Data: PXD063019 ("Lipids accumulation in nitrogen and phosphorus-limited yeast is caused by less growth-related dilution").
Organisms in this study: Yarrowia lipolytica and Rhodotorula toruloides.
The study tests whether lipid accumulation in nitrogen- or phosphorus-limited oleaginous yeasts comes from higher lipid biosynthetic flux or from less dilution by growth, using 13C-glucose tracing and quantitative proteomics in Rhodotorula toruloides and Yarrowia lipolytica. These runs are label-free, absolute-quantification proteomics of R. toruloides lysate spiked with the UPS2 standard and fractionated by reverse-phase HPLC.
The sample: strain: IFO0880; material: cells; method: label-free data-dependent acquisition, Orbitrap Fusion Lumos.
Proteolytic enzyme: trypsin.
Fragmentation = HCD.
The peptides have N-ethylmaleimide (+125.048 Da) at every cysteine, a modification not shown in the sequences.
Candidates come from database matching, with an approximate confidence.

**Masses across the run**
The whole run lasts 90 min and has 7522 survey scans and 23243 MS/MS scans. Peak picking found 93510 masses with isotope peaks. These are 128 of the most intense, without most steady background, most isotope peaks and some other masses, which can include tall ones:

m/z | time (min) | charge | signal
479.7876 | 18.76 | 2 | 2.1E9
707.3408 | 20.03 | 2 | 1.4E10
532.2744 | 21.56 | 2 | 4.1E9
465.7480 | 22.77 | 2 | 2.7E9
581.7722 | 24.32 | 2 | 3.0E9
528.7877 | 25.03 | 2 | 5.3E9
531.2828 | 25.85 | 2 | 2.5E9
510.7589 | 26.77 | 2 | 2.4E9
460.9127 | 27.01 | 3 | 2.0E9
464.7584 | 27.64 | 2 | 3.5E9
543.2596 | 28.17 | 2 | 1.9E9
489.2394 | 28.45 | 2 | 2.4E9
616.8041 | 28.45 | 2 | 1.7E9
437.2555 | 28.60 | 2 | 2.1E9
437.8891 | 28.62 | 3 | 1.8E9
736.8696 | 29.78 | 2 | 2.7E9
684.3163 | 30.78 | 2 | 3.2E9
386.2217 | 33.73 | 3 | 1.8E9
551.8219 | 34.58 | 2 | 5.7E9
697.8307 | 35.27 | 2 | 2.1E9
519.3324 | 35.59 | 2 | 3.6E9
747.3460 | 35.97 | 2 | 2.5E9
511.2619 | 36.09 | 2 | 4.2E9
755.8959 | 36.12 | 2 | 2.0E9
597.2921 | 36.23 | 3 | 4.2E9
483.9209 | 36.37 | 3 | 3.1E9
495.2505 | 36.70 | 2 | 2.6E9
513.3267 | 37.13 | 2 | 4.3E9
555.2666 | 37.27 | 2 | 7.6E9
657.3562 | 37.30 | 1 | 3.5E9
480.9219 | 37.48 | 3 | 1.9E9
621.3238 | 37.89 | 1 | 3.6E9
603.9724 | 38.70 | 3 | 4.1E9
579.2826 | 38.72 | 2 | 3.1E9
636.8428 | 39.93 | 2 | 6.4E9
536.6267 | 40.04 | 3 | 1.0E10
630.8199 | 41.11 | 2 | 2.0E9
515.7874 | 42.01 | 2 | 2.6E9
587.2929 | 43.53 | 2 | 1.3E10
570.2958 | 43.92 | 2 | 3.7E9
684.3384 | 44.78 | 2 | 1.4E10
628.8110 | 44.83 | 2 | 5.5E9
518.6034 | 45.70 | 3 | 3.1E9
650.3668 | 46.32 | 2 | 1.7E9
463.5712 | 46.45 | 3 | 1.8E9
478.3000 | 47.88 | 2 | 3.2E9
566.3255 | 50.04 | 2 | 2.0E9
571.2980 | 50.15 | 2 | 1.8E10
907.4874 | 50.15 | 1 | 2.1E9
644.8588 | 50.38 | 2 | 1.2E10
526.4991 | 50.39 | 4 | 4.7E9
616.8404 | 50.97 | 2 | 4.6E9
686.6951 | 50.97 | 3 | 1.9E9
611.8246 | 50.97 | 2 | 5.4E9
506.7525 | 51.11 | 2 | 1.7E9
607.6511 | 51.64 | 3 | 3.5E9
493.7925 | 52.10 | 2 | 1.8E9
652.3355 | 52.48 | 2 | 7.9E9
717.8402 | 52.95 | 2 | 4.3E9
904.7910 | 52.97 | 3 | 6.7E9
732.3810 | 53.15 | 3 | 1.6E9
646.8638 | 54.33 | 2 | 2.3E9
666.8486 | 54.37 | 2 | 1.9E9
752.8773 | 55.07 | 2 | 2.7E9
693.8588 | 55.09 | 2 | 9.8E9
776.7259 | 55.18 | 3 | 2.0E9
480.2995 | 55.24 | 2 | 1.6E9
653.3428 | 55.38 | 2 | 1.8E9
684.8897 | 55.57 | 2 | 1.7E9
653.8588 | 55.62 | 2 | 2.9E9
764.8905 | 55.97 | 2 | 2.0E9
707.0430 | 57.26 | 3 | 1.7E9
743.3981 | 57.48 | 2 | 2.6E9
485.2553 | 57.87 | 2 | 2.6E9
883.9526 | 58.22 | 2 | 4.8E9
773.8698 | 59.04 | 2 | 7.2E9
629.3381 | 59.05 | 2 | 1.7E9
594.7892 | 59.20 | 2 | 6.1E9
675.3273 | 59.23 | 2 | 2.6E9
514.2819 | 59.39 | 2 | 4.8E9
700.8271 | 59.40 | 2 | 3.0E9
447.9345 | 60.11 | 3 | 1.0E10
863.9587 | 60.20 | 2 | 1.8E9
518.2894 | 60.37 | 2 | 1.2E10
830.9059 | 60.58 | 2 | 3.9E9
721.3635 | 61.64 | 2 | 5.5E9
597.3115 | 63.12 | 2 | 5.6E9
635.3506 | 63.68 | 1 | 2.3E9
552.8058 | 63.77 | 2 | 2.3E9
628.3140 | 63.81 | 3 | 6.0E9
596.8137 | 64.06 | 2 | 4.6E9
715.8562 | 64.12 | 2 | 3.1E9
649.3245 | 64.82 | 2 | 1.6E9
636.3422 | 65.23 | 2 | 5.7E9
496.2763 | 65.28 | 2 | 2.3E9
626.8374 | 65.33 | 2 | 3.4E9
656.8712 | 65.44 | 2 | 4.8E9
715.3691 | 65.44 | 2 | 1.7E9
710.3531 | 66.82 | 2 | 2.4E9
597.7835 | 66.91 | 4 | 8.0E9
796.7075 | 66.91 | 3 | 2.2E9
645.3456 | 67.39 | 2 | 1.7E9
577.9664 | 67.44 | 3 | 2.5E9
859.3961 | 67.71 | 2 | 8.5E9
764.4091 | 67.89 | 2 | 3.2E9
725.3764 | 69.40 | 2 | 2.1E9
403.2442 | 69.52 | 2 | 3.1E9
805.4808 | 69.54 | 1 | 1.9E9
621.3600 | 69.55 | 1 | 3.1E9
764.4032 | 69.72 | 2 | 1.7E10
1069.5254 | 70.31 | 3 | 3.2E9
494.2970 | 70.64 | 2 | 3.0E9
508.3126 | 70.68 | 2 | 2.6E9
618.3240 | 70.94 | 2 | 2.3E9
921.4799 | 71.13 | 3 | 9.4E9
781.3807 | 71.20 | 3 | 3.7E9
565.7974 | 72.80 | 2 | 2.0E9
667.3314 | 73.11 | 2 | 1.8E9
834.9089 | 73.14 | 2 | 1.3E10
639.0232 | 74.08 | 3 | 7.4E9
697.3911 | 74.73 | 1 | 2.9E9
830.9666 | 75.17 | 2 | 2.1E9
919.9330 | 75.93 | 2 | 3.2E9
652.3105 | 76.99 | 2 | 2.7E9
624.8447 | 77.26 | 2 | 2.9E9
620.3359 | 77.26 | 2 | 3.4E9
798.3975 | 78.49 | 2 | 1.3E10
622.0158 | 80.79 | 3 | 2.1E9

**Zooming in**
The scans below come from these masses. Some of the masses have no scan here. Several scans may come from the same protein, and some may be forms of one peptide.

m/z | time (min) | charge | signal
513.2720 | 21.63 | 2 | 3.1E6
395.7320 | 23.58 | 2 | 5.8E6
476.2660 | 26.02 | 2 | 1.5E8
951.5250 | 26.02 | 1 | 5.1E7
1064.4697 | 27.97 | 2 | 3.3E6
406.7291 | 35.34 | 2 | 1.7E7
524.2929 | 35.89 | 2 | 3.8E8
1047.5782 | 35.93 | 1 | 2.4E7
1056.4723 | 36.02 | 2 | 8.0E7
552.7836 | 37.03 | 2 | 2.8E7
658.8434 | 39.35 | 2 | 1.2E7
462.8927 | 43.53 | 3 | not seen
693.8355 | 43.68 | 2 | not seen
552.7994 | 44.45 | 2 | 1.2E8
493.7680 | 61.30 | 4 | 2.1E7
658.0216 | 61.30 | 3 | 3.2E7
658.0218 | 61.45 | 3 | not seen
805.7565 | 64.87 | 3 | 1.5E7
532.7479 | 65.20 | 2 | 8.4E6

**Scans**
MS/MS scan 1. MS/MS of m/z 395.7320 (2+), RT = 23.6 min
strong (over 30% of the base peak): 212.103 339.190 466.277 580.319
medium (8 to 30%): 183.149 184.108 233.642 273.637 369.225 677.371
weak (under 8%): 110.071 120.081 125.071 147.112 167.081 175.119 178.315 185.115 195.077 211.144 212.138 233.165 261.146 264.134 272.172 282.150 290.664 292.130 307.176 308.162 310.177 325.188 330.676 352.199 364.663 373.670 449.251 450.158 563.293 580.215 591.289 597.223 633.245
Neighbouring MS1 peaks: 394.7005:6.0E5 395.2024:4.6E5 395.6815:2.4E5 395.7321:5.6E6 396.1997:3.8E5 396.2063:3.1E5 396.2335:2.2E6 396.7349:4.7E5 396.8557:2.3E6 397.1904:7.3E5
Peak assignments: 175.119 [y1 +R]; 272.172 [y2 +P]; 369.225 [y3 +P]; 466.277 [y4 +P]; 233.642 [y4 2+]; 580.319 [y5 +N]; 290.664 [y5 2+]; 677.371 [y6 +P]; 339.190 [y6 2+]; 211.144 [b2 +LP]; 325.188 [b3 +N]; 352.199 [y3-NH3]; 449.251 [y4-NH3]; 563.293 [y5-NH3]; 282.150 [y5-NH3 2+]; 330.676 [y6-NH3 2+]; 307.176 [b3-H2O]; 308.162 [b3-NH3]; 183.149 [a2]; 184.108 [PN-CO internal]; 212.103 [PN internal]
Peptide candidates:
#1 LPNPPPR [99%]
Protein: [histone H3]-trimethyl-L-lysine(4) demethylase (FGENESH: predicted gene_7.265, A0A0K3CE53)

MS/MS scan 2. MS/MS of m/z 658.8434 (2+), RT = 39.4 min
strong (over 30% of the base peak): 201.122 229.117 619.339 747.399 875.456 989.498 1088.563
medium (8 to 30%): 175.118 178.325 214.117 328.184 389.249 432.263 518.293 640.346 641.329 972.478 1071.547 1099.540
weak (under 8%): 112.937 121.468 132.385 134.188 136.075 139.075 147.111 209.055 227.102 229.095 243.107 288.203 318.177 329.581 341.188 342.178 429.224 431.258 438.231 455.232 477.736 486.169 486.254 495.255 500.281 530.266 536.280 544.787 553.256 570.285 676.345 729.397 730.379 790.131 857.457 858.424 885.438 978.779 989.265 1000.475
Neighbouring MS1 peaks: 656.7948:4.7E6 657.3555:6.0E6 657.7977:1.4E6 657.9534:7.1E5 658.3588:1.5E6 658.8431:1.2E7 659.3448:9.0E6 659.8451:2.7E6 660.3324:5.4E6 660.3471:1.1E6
Peak assignments: 175.118 [y1 +R]; 288.203 [y2 +L]; 389.249 [y3 +T]; 518.293 [y4 +E]; 619.339 [y5 +T]; 747.399 [y6 +Q]; 875.456 [y7 +Q]; 438.231 [y7 2+]; 989.498 [y8 +N]; 495.255 [y8 2+]; 1088.563 [y9 +V]; 544.787 [y9 2+]; 229.117 [b2 +DI]; 328.184 [b3 +V]; 570.285 [b5 +NQ]; 500.281 [y4-H2O]; 729.397 [y6-H2O]; 730.379 [y6-NH3]; 857.457 [y7-H2O]; 858.424 [y7-NH3]; 429.224 [y7-H2O 2+]; 972.478 [y8-NH3]; 486.254 [y8-H2O 2+]; 1071.547 [y9-NH3]; 536.280 [y9-NH3 2+]; 553.256 [b5-NH3]; 201.122 [a2]; 214.117 [VN internal]; 243.107 [NQ internal]; 342.178 [VNQ internal]
Peptide candidates:
#1 DIVNQQTETLR [99%]
Protein: Kinetochore protein NDC80 (FGENESH: predicted gene_3.484, A0A0K3CC27)

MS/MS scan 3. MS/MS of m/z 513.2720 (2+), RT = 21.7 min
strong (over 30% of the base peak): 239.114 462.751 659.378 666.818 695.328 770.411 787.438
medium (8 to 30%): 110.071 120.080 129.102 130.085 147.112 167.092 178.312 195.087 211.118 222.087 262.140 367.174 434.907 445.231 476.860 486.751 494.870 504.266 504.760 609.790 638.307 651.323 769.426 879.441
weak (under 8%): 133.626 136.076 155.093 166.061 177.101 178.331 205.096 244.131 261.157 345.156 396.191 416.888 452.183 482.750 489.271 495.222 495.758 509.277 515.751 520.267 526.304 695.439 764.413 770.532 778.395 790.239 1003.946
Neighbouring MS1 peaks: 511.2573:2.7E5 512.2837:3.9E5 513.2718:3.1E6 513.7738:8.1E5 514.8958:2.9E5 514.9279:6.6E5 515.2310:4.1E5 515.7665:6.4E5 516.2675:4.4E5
Peak assignments: 147.112 [y1 +K]; 262.140 [y2 +D]; 489.271 [y4 +NL]; 659.378 [y6 +GL]; 787.438 [y7 +Q]; 462.751 [y8 2+ +H]; 239.114 [b2 +TH]; 367.174 [b3 +Q]; 651.323 [b6 +GLN]; 764.413 [b7 +L]; 879.441 [b8 +D]; 129.102 [y1-H2O]; 130.085 [y1-NH3]; 244.131 [y2-H2O]; 769.426 [y7-H2O]; 770.411 [y7-NH3]; 211.118 [a2]; 504.266 [prec-H2O 2+]; 504.760 [prec-NH3 2+]; 110.071 [imm H]
Peptide candidates:
#1 THQGLNLDK [99%]
Protein: Rab GDP dissociation inhibitor (FGENESH: predicted gene_5.452, A0A0K3CII9)

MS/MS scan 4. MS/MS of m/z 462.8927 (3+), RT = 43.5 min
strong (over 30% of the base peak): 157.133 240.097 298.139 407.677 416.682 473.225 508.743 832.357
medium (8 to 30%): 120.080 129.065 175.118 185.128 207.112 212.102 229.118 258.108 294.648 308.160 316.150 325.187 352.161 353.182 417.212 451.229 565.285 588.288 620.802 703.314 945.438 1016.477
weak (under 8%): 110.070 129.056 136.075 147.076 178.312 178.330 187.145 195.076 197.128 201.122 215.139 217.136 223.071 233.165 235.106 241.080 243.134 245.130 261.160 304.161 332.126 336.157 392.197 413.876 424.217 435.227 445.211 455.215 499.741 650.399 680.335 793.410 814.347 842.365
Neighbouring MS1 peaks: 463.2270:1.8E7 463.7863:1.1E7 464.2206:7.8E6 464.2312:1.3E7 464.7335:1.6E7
Peak assignments: 175.118 [y1 +R]; 304.161 [y2 +E]; 451.229 [y3 +F]; 588.288 [y4 +H]; 294.648 [y4 2+]; 703.314 [y5 +D]; 352.161 [y5 2+]; 832.357 [y6 +E]; 416.682 [y6 2+]; 945.438 [y7 +I]; 473.225 [y7 2+]; 1016.477 [y8 +A]; 508.743 [y8 2+]; 565.285 [y9 2+ +I]; 258.108 [b2 +EQ]; 814.347 [y6-H2O]; 407.677 [y6-H2O 2+]; 499.741 [y8-H2O 2+]; 620.802 [y10-NH3 2+]; 240.097 [b2-H2O]; 241.080 [b2-NH3]; 353.182 [b3-H2O]; 424.217 [b4-H2O]; 157.133 [IA-CO internal]; 185.128 [IA internal]; 215.139 [IE-CO internal]; 243.134 [IE internal]; 110.070 [imm H]; 120.080 [imm F]
Peptide candidates:
#1 EQIAIEDHFER [99%]
Protein: [histone H3]-trimethyl-L-lysine(4) demethylase (FGENESH: predicted gene_7.265, A0A0K3CE53)

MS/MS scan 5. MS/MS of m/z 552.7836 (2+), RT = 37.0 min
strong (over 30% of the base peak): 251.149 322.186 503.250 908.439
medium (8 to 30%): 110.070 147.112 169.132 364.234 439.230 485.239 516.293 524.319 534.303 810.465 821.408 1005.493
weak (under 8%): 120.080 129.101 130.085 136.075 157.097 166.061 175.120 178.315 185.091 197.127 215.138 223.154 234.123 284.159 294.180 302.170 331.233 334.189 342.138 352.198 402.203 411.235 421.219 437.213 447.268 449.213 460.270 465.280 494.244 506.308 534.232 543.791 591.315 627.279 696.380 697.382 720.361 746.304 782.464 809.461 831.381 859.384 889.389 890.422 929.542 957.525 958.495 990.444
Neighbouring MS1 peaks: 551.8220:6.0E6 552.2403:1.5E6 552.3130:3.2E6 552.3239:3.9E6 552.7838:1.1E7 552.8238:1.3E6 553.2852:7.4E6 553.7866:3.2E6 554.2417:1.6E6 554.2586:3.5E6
Peak assignments: 147.112 [y1 +K]; 331.233 [y3 +AI]; 460.270 [y4 +E]; 591.315 [y5 +M]; 720.361 [y6 +E]; 821.408 [y7 +T]; 908.439 [y8 +S]; 1005.493 [y9 +P]; 503.250 [y9 2+]; 197.127 [b2 +VP]; 284.159 [b3 +S]; 129.101 [y1-H2O]; 130.085 [y1-NH3]; 402.203 [y7-H2O 2+]; 890.422 [y8-H2O]; 494.244 [y9-H2O 2+]; 627.279 [b6-H2O]; 169.132 [a2]
Peptide candidates:
#1 VPSTEMEAIK [99%]
Protein: Rab GDP dissociation inhibitor (FGENESH: predicted gene_5.452, A0A0K3CII9)

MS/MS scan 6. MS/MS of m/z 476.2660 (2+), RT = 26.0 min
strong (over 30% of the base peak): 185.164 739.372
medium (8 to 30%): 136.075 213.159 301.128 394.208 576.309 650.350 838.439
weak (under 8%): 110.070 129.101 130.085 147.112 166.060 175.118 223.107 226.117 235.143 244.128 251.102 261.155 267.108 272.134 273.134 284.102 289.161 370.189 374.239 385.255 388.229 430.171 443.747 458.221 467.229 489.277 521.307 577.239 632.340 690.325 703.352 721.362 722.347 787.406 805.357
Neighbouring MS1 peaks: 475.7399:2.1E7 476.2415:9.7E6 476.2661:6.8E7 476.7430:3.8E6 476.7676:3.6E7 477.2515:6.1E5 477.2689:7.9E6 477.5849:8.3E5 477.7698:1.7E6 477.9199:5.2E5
Peak assignments: 175.118 [y1 +R]; 289.161 [y2 +N]; 388.229 [y3 +V]; 489.277 [y4 +T]; 576.309 [y5 +S]; 739.372 [y6 +Y]; 370.189 [y6 2+]; 838.439 [y7 +V]; 213.159 [b2 +IV]; 272.134 [y2-NH3]; 721.362 [y6-H2O]; 722.347 [y6-NH3]; 185.164 [a2]; 223.107 [YS-CO internal]; 251.102 [YS internal]; 136.075 [imm Y]
Peptide candidates:
#1 IVYSTVNR [99%]
Protein: BY PROTMAP: gi|472581495|gb|EMS19229.1| C-3 sterol dehydrogenase [Rhodosporidium toruloides NP11] gi|647397053|emb|CDR39821.1| RHTO0S04e10154g1_1 [Rhodosporidium toruloides] (FGENESH: predicted gene_1.414, A0A0K3C6T5)
Probable co-eluting peptide: YHEFLNK (2+), giving 147.112 [y1]; 261.155 [y2]; 301.128 [b2]; 374.239 [y3]; 430.171 [b3]; 521.307 [y4]; 577.239 [b4]; 650.350 [y5]; 690.325 [b5]; 787.406 [y6]

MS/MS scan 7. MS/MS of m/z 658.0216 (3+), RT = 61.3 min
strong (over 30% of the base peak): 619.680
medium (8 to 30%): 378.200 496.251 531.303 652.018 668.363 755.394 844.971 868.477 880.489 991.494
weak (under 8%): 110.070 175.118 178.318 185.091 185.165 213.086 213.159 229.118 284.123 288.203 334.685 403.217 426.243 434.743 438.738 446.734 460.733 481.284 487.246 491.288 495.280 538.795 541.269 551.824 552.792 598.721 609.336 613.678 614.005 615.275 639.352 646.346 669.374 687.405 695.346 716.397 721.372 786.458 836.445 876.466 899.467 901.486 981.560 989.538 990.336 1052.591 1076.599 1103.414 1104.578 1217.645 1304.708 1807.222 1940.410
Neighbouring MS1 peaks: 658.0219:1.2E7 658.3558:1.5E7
Peak assignments: 175.118 [y1 +R]; 288.203 [y2 +I]; 531.303 [y4 +GW]; 668.363 [y5 +H]; 334.685 [y5 2+]; 755.394 [y6 +S]; 378.200 [y6 2+]; 868.477 [y7 +L]; 434.743 [y7 2+]; 981.560 [y8 +L]; 491.288 [y8 2+]; 1052.591 [y9 +A]; 639.352 [y11 2+ +PQ]; 716.397 [y13 2+ +PG]; 844.971 [y15 2+ +TR]; 880.489 [y16 2+ +A]; 619.680 [y17 3+ +P]; 213.086 [b2 +DP]; 284.123 [b3 +A]; 541.269 [b5 +TR]; 695.346 [b7 +PG]; 460.733 [b9 2+ +PQ]; 991.494 [b10 +A]; 496.251 [b10 2+]; 1104.578 [b11 +L]; 552.792 [b11 2+]; 609.336 [b12 2+ +L]; 899.467 [b17 2+]; 487.246 [b10-H2O 2+]; 185.091 [a2]; 652.018 [prec-H2O 3+]; 426.243 [PATR internal]; 110.070 [imm H]
Peptide candidates:
#1 DPATRPGPQALLSHGWIR [99%]
Protein: mitogen-activated protein kinase kinase (FGENESH: predicted gene_6.326, A0A0K3CF10)

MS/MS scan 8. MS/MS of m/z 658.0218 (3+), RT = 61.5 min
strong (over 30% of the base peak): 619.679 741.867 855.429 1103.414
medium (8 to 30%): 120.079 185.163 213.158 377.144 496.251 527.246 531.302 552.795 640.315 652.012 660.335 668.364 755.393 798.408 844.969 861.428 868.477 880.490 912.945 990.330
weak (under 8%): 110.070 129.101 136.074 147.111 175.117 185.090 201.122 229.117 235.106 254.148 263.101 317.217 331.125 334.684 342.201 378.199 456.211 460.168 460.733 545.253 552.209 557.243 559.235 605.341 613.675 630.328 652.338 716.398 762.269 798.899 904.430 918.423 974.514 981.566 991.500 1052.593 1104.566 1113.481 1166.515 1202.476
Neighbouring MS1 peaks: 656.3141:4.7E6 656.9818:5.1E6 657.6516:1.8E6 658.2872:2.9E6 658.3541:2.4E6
Same precursor as scan 7 and at about the same time. The peaks in common include scan 7's y6 2+, y7, y8, y9, y13 2+, y15 2+, y16 2+ and y17 3+.
Peak assignments: 175.117 [y1 +R]; 531.302 [y4 +GWI]; 668.364 [y5 +H]; 334.684 [y5 2+]; 755.393 [y6 +S]; 378.199 [y6 2+]; 868.477 [y7 +L]; 981.566 [y8 +L]; 1052.593 [y9 +A]; 716.398 [y13 2+]; 844.969 [y15 2+ +TR]; 880.490 [y16 2+ +A]; 619.679 [y17 3+ +P]; 460.733 [b9 2+]; 991.500 [b10 +A]; 496.251 [b10 2+]; 1104.566 [b11 +L]; 552.795 [b11 2+]; 185.090 [a2]; 652.012 [prec-H2O 3+]; 652.338 [prec-NH3 3+]; 110.070 [imm H]
Peptide candidates:
#1 DPATRPGPQALLSHGWIR [99%]
Protein: mitogen-activated protein kinase kinase (FGENESH: predicted gene_6.326, A0A0K3CF10)

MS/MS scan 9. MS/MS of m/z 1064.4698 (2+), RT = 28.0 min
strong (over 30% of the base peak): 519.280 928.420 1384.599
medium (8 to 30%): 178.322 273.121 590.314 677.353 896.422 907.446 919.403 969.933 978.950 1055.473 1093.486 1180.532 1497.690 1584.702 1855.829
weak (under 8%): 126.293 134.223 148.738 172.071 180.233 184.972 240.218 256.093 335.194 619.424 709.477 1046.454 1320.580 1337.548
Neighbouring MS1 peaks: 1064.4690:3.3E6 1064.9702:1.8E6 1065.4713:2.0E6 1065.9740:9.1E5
Peak assignments: 335.194 [y3 +TSK]; 519.280 [y5 +PS]; 590.314 [y6 +A]; 677.353 [y7 +S]; 907.446 [y9 +TE]; 1093.486 [y11 +GE]; 1180.532 [y12 +S]; 1384.599 [y14 +GM(ox)]; 1497.690 [y15 +L]; 1584.702 [y16 +S]; 1855.829 [y19 +PSS]; 928.420 [y19 2+]; 978.950 [y20 2+ +T]; 172.071 [b2 +NG]; 273.121 [b3 +T]; 896.422 [y19-CH4SO 2+]; 919.403 [y19-H2O 2+]; 969.933 [y20-H2O 2+]; 256.093 [b3-NH3]; 1055.473 [prec-H2O 2+]
Peptide candidates:
#1 NGTPSSSLGM(ox)SGETESAPSTSK [99%]
Protein: [histone H3]-trimethyl-L-lysine(4) demethylase (FGENESH: predicted gene_7.265, A0A0K3CE53)

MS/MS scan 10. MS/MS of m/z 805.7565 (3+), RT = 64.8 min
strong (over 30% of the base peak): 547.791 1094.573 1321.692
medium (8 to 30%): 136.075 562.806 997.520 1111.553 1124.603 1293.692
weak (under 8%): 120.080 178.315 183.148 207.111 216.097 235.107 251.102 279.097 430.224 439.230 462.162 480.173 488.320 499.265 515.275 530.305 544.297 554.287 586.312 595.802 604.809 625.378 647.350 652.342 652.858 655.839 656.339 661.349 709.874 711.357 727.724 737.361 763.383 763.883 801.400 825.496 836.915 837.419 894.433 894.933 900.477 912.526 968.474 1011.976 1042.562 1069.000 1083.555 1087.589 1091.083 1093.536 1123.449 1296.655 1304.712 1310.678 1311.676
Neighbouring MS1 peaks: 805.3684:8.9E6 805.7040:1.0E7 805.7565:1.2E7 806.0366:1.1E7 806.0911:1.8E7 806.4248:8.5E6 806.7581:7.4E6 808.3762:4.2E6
Peak assignments: 515.275 [y4]; 586.312 [y5 +A]; 801.400 [y7 +SQ]; 900.477 [y8 +V]; 997.520 [y9 +P]; 499.265 [y9 2+]; 1094.573 [y10 +P]; 547.791 [y10 2+]; 1304.712 [y12 +PL]; 652.858 [y12 2+]; 1042.562 [y20 2+]; 1091.083 [y21 2+ +P]; 727.724 [y21 3+]; 235.107 [b2 +FS]; 1111.553 [b11]; 604.809 [b12 2+ +P]; 1321.692 [b13 +L]; 661.349 [b13 2+]; 709.874 [b14 2+ +P]; 1093.536 [b11-H2O]; 595.802 [b12-H2O 2+]; 652.342 [b13-H2O 2+]; 1083.555 [b21-H2O 2+]; 207.111 [a2]; 1293.692 [a13]; 216.097 [SQ internal]; 120.080 [imm F]
Peptide candidates:
#1 FSPPRPGPSSTPLPPVSQAPWGR [90%]
Protein: [histone H3]-trimethyl-L-lysine(4) demethylase (FGENESH: predicted gene_7.265, A0A0K3CE53)

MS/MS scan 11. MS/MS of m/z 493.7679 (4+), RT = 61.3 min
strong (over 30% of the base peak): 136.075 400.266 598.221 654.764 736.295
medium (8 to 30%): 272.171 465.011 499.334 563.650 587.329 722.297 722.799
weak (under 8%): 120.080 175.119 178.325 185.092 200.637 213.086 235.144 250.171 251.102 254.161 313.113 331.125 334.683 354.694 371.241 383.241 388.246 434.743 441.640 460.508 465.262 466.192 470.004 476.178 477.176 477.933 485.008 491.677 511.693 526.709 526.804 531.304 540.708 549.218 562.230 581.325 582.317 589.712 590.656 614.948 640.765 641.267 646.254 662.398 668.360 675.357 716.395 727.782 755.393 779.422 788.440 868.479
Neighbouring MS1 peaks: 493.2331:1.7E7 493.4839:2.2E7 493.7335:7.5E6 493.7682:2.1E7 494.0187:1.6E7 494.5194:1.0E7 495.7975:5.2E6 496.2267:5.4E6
The same neutral mass as scan 7, in a different charge state and at about the same time. Recurring here: that scan's y1, y4, y5, y5 2+, y6, y7, y7 2+ and y13 2+.
Peak assignments: 175.119 [y1 +R]; 531.304 [y4 +GWI]; 668.360 [y5 +H]; 334.683 [y5 2+]; 755.393 [y6 +S]; 868.479 [y7 +L]; 434.743 [y7 2+]; 526.804 [y9 2+ +AL]; 716.395 [y13 2+]; 477.933 [y13 3+]; 563.650 [y15 3+ +TR]; 587.329 [y16 3+ +A]; 465.011 [y17 4+ +P]; 213.086 [b2 +DP]; 582.317 [y10-NH3 2+]; 185.092 [a2]; 465.262 [y17 4+ iso1]
Peptide candidates:
#1 DPATRPGPQALLSHGWIR [90%]
Protein: mitogen-activated protein kinase kinase (FGENESH: predicted gene_6.326, A0A0K3CF10)

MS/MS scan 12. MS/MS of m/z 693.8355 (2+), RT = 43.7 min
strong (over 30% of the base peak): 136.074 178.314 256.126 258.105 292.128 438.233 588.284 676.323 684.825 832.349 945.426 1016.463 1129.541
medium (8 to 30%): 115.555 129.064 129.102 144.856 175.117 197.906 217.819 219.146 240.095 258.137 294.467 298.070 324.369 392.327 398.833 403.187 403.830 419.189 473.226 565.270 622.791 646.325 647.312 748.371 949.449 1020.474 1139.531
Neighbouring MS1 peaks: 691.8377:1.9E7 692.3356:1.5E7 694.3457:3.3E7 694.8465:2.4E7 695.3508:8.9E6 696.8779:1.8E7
The same neutral mass as scan 4, at another charge and at about the same time. The peaks in common include that scan's b2, y1, y4, y6, y7, y7 2+ and y8.
Peak assignments: 175.117 [y1 +R]; 588.284 [y4 +HFE]; 832.349 [y6 +ED]; 945.426 [y7 +I]; 473.226 [y7 2+]; 1016.463 [y8 +A]; 1129.541 [y9 +I]; 565.270 [y9 2+]; 258.105 [b2 +EQ]; 240.095 [b2-H2O]; 684.825 [prec-H2O 2+]
Peptide candidates:
#1 EQIAIEDHFER [99%]
Protein: [histone H3]-trimethyl-L-lysine(4) demethylase (FGENESH: predicted gene_7.265, A0A0K3CE53)

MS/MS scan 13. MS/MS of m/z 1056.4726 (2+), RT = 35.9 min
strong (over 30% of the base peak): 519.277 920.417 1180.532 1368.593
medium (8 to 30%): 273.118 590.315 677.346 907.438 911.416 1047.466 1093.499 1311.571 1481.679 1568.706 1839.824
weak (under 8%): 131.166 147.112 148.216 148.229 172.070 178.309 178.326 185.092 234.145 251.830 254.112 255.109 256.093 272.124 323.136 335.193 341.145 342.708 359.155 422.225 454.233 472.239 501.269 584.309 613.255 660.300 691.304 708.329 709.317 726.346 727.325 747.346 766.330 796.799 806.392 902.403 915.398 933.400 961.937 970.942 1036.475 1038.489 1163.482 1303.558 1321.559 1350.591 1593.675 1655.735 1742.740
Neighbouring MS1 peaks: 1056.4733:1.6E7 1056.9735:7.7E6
Relative to scan 9, the neutral mass is about 15.99 Da lighter. The peaks in common include that scan's b3, y3, y5, y6, y7, y9, y11 and y12. Shifted by that mass, divided by the ion's charge: scan 9's y14 to 1368.593, y15 to 1481.679, y16 to 1568.706, y19 to 1839.824, y19 2+ to 920.417.
Peak assignments: 147.112 [y1 +K]; 234.145 [y2 +S]; 335.193 [y3 +T]; 422.225 [y4 +S]; 519.277 [y5 +P]; 590.315 [y6 +A]; 677.346 [y7 +S]; 806.392 [y8 +E]; 907.438 [y9 +T]; 1036.475 [y10 +E]; 1093.499 [y11 +G]; 1180.532 [y12 +S]; 1311.571 [y13 +M]; 1368.593 [y14 +G]; 1481.679 [y15 +L]; 1568.706 [y16 +S]; 1655.735 [y17 +S]; 1839.824 [y19 +PS]; 920.417 [y19 2+]; 970.942 [y20 2+ +T]; 172.070 [b2 +NG]; 273.118 [b3 +T]; 1593.675 [b17]; 501.269 [y5-H2O]; 1350.591 [y14-H2O]; 911.416 [y19-H2O 2+]; 961.937 [y20-H2O 2+]; 255.109 [b3-H2O]; 256.093 [b3-NH3]; 613.255 [b7-H2O]; 726.346 [b8-H2O]; 727.325 [b8-NH3]; 1047.466 [prec-H2O 2+]; 185.092 [PS internal]; 254.112 [PSS-H2O internal]; 272.124 [PSS internal]; 359.155 [PSSS internal]; 472.239 [PSSSL internal]
Peptide candidates:
#1 NGTPSSSLGMSGETESAPSTSK [99%]
Protein: [histone H3]-trimethyl-L-lysine(4) demethylase (FGENESH: predicted gene_7.265, A0A0K3CE53)

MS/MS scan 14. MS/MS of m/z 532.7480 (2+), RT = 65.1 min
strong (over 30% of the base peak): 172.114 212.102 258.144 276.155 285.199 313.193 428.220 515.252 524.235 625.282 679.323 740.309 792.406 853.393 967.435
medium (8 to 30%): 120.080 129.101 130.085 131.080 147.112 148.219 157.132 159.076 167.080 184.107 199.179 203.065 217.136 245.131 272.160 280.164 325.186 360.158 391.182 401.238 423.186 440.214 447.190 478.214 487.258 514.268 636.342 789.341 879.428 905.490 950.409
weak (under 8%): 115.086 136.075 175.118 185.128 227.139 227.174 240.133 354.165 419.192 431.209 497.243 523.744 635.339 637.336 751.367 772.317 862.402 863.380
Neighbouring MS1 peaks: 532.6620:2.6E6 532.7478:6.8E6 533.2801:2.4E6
Peak assignments: 147.112 [y1 +K]; 276.155 [y2 +E]; 391.182 [y3 +D]; 478.214 [y4 +S]; 625.282 [y5 +F]; 740.309 [y6 +D]; 853.393 [y7 +L]; 967.435 [y8 +N]; 212.102 [b2 +PN]; 325.186 [b3 +L]; 440.214 [b4 +D]; 789.341 [b7 +FSD]; 129.101 [y1-H2O]; 130.085 [y1-NH3]; 258.144 [y2-H2O]; 950.409 [y8-NH3]; 423.186 [b4-NH3]; 772.317 [b7-NH3]; 184.107 [a2]; 523.744 [prec-H2O 2+]; 524.235 [prec-NH3 2+]; 203.065 [SD internal]; 120.080 [imm F]
Peptide candidates:
#1 PNLDFSDEK [99%]
Protein: BY PROTMAP: gi|472581495|gb|EMS19229.1| C-3 sterol dehydrogenase [Rhodosporidium toruloides NP11] gi|647397053|emb|CDR39821.1| RHTO0S04e10154g1_1 [Rhodosporidium toruloides] (FGENESH: predicted gene_1.414, A0A0K3C6T5)

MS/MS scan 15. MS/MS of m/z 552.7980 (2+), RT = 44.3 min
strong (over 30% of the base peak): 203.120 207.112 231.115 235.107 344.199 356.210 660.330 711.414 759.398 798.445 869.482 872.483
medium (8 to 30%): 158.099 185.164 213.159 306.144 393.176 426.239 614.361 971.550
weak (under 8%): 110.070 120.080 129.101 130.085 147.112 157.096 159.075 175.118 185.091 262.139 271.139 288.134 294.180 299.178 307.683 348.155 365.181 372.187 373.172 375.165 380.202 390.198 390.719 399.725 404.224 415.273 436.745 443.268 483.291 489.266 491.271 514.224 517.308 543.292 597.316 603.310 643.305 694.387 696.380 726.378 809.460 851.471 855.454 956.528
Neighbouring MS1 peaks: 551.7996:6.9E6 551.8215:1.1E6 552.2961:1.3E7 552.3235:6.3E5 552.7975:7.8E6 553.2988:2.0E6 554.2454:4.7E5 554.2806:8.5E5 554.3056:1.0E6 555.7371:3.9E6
Peak assignments: 175.118 [y1 +R]; 404.224 [y4 +ASA]; 517.308 [y5 +L]; 614.361 [y6 +P]; 307.683 [y6 2+]; 711.414 [y7 +P]; 356.210 [y7 2+]; 798.445 [y8 +S]; 399.725 [y8 2+]; 869.482 [y9 +A]; 235.107 [b2 +SF]; 306.144 [b3 +A]; 393.176 [b4 +S]; 694.387 [y7-NH3]; 390.719 [y8-H2O 2+]; 851.471 [y9-H2O]; 426.239 [y9-H2O 2+]; 288.134 [b3-H2O]; 375.165 [b4-H2O]; 207.112 [a2]; 365.181 [a4]; 543.292 [prec-H2O 2+]; 157.096 [SP-CO internal]; 159.075 [AS internal]; 185.091 [SP internal]; 120.080 [imm F]
Peptide candidates:
#1 SFASPPLASAR with an M+1 precursor [99%]
Protein: BY PROTMAP: gi|472584386|gb|EMS21980.1| mRNA binding post-transcriptional regulator (Csx1) [Rhodosporidium toruloides NP11] gi|647395277|emb|CDR36570.1| RHTO0S02e03928g1_1 [Rhodosporidium toruloides] (FGENESH: predicted gene_8.385, A0A0K3CG20)

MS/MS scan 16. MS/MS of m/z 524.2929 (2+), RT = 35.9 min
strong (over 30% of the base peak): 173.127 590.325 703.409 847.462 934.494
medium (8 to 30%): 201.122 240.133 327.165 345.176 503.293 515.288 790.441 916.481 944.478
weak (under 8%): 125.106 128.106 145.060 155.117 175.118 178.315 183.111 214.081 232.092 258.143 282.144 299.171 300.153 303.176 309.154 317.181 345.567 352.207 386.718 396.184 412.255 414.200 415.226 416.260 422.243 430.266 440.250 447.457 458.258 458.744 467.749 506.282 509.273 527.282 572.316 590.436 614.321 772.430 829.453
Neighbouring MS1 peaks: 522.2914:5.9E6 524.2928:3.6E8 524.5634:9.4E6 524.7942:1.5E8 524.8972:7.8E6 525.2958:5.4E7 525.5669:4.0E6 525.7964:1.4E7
Peak assignments: 175.118 [y1 +R]; 303.176 [y2 +Q]; 416.260 [y3 +I]; 503.293 [y4 +S]; 590.325 [y5 +S]; 703.409 [y6 +L]; 352.207 [y6 2+]; 790.441 [y7 +S]; 847.462 [y8 +G]; 934.494 [y9 +S]; 467.749 [y9 2+]; 201.122 [b2 +LS]; 258.143 [b3 +G]; 345.176 [b4 +S]; 458.258 [b5 +L]; 572.316 [y5-H2O]; 772.430 [y7-H2O]; 386.718 [y7-H2O 2+]; 829.453 [y8-H2O]; 415.226 [y8-H2O 2+]; 916.481 [y9-H2O]; 458.744 [y9-H2O 2+]; 183.111 [b2-H2O]; 240.133 [b3-H2O]; 327.165 [b4-H2O]; 440.250 [b5-H2O]; 527.282 [b6-H2O]; 173.127 [a2]; 317.181 [a4]; 430.266 [a5]; 515.288 [prec-H2O 2+]; 145.060 [SG internal]; 214.081 [SGS-H2O internal]; 232.092 [SGS internal]
Peptide candidates:
#1 LSGSLSSIQR [99%]
Protein: RHTO0S25e00628g1_1 (RHTO0S_25e00628g, A0A061BH46)

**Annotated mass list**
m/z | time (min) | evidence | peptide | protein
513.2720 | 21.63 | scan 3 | THQGLNLDK | Rab GDP dissociation inhibitor (A0A0K3CII9)
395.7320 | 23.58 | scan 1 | LPNPPPR | [histone H3]-trimethyl-L-lysine(4) demethylase (A0A0K3CE53)
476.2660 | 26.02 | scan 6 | IVYSTVNR | BY PROTMAP: gi|472581495|gb|EMS19229.1| C-3 sterol dehydrogenase [Rhodosporidium toruloides NP11] gi|647397053|emb|CDR39821.1| RHTO0S04e10154g1_1 [Rhodosporidium toruloides] (A0A0K3C6T5)
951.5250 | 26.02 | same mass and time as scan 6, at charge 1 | IVYSTVNR | BY PROTMAP: gi|472581495|gb|EMS19229.1| C-3 sterol dehydrogenase [Rhodosporidium toruloides NP11] gi|647397053|emb|CDR39821.1| RHTO0S04e10154g1_1 [Rhodosporidium toruloides] (A0A0K3C6T5)
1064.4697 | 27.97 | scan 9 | NGTPSSSLGM(ox)SGETESAPSTSK | [histone H3]-trimethyl-L-lysine(4) demethylase (A0A0K3CE53)
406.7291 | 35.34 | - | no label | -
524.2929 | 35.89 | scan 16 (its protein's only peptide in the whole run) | LSGSLSSIQR | RHTO0S25e00628g1_1 (A0A061BH46) (rests on one peptide)
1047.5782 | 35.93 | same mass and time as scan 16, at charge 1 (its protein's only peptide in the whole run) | LSGSLSSIQR | RHTO0S25e00628g1_1 (A0A061BH46) (rests on one peptide)
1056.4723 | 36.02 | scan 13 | NGTPSSSLGMSGETESAPSTSK | [histone H3]-trimethyl-L-lysine(4) demethylase (A0A0K3CE53)
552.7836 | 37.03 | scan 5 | VPSTEMEAIK | Rab GDP dissociation inhibitor (A0A0K3CII9)
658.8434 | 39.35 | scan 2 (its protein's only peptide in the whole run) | DIVNQQTETLR | Kinetochore protein NDC80 (A0A0K3CC27) (rests on one peptide)
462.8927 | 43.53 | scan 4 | EQIAIEDHFER | [histone H3]-trimethyl-L-lysine(4) demethylase (A0A0K3CE53)
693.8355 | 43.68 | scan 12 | EQIAIEDHFER | [histone H3]-trimethyl-L-lysine(4) demethylase (A0A0K3CE53)
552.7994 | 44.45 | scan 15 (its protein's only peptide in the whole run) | SFASPPLASAR with an M+1 precursor | BY PROTMAP: gi|472584386|gb|EMS21980.1| mRNA binding post-transcriptional regulator (Csx1) [Rhodosporidium toruloides NP11] gi|647395277|emb|CDR36570.1| RHTO0S02e03928g1_1 [Rhodosporidium toruloides] (A0A0K3CG20) (rests on one peptide)
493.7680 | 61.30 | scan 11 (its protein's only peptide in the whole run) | DPATRPGPQALLSHGWIR | mitogen-activated protein kinase kinase (A0A0K3CF10) (rests on one peptide)
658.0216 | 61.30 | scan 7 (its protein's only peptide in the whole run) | DPATRPGPQALLSHGWIR | mitogen-activated protein kinase kinase (A0A0K3CF10) (rests on one peptide)
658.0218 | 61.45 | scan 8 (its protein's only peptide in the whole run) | DPATRPGPQALLSHGWIR | mitogen-activated protein kinase kinase (A0A0K3CF10) (rests on one peptide)
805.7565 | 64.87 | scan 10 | FSPPRPGPSSTPLPPVSQAPWGR | [histone H3]-trimethyl-L-lysine(4) demethylase (A0A0K3CE53)
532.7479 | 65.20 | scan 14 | PNLDFSDEK | BY PROTMAP: gi|472581495|gb|EMS19229.1| C-3 sterol dehydrogenase [Rhodosporidium toruloides NP11] gi|647397053|emb|CDR39821.1| RHTO0S04e10154g1_1 [Rhodosporidium toruloides] (A0A0K3C6T5)

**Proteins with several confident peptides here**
- Scans 1, 4, 9, 10, 12 and 13: 4 peptides of [histone H3]-trimethyl-L-lysine(4) demethylase (FGENESH: predicted gene_7.265, A0A0K3CE53). These scans cover residues 36-57, 149-155, 528-538 and 1022-1044 of its 1045 residues.
- Scans 3 and 5: 2 peptides of Rab GDP dissociation inhibitor (FGENESH: predicted gene_5.452, A0A0K3CII9). These scans cover residues 117-126 and 155-163 of its 452 residues.
- Scans 6 and 14: 2 peptides of BY PROTMAP: gi|472581495|gb|EMS19229.1| C-3 sterol dehydrogenase [Rhodosporidium toruloides NP11] gi|647397053|emb|CDR39821.1| RHTO0S04e10154g1_1 [Rhodosporidium toruloides] (FGENESH: predicted gene_1.414, A0A0K3C6T5). These scans cover residues 305-313 and 391-398 of its 440 residues.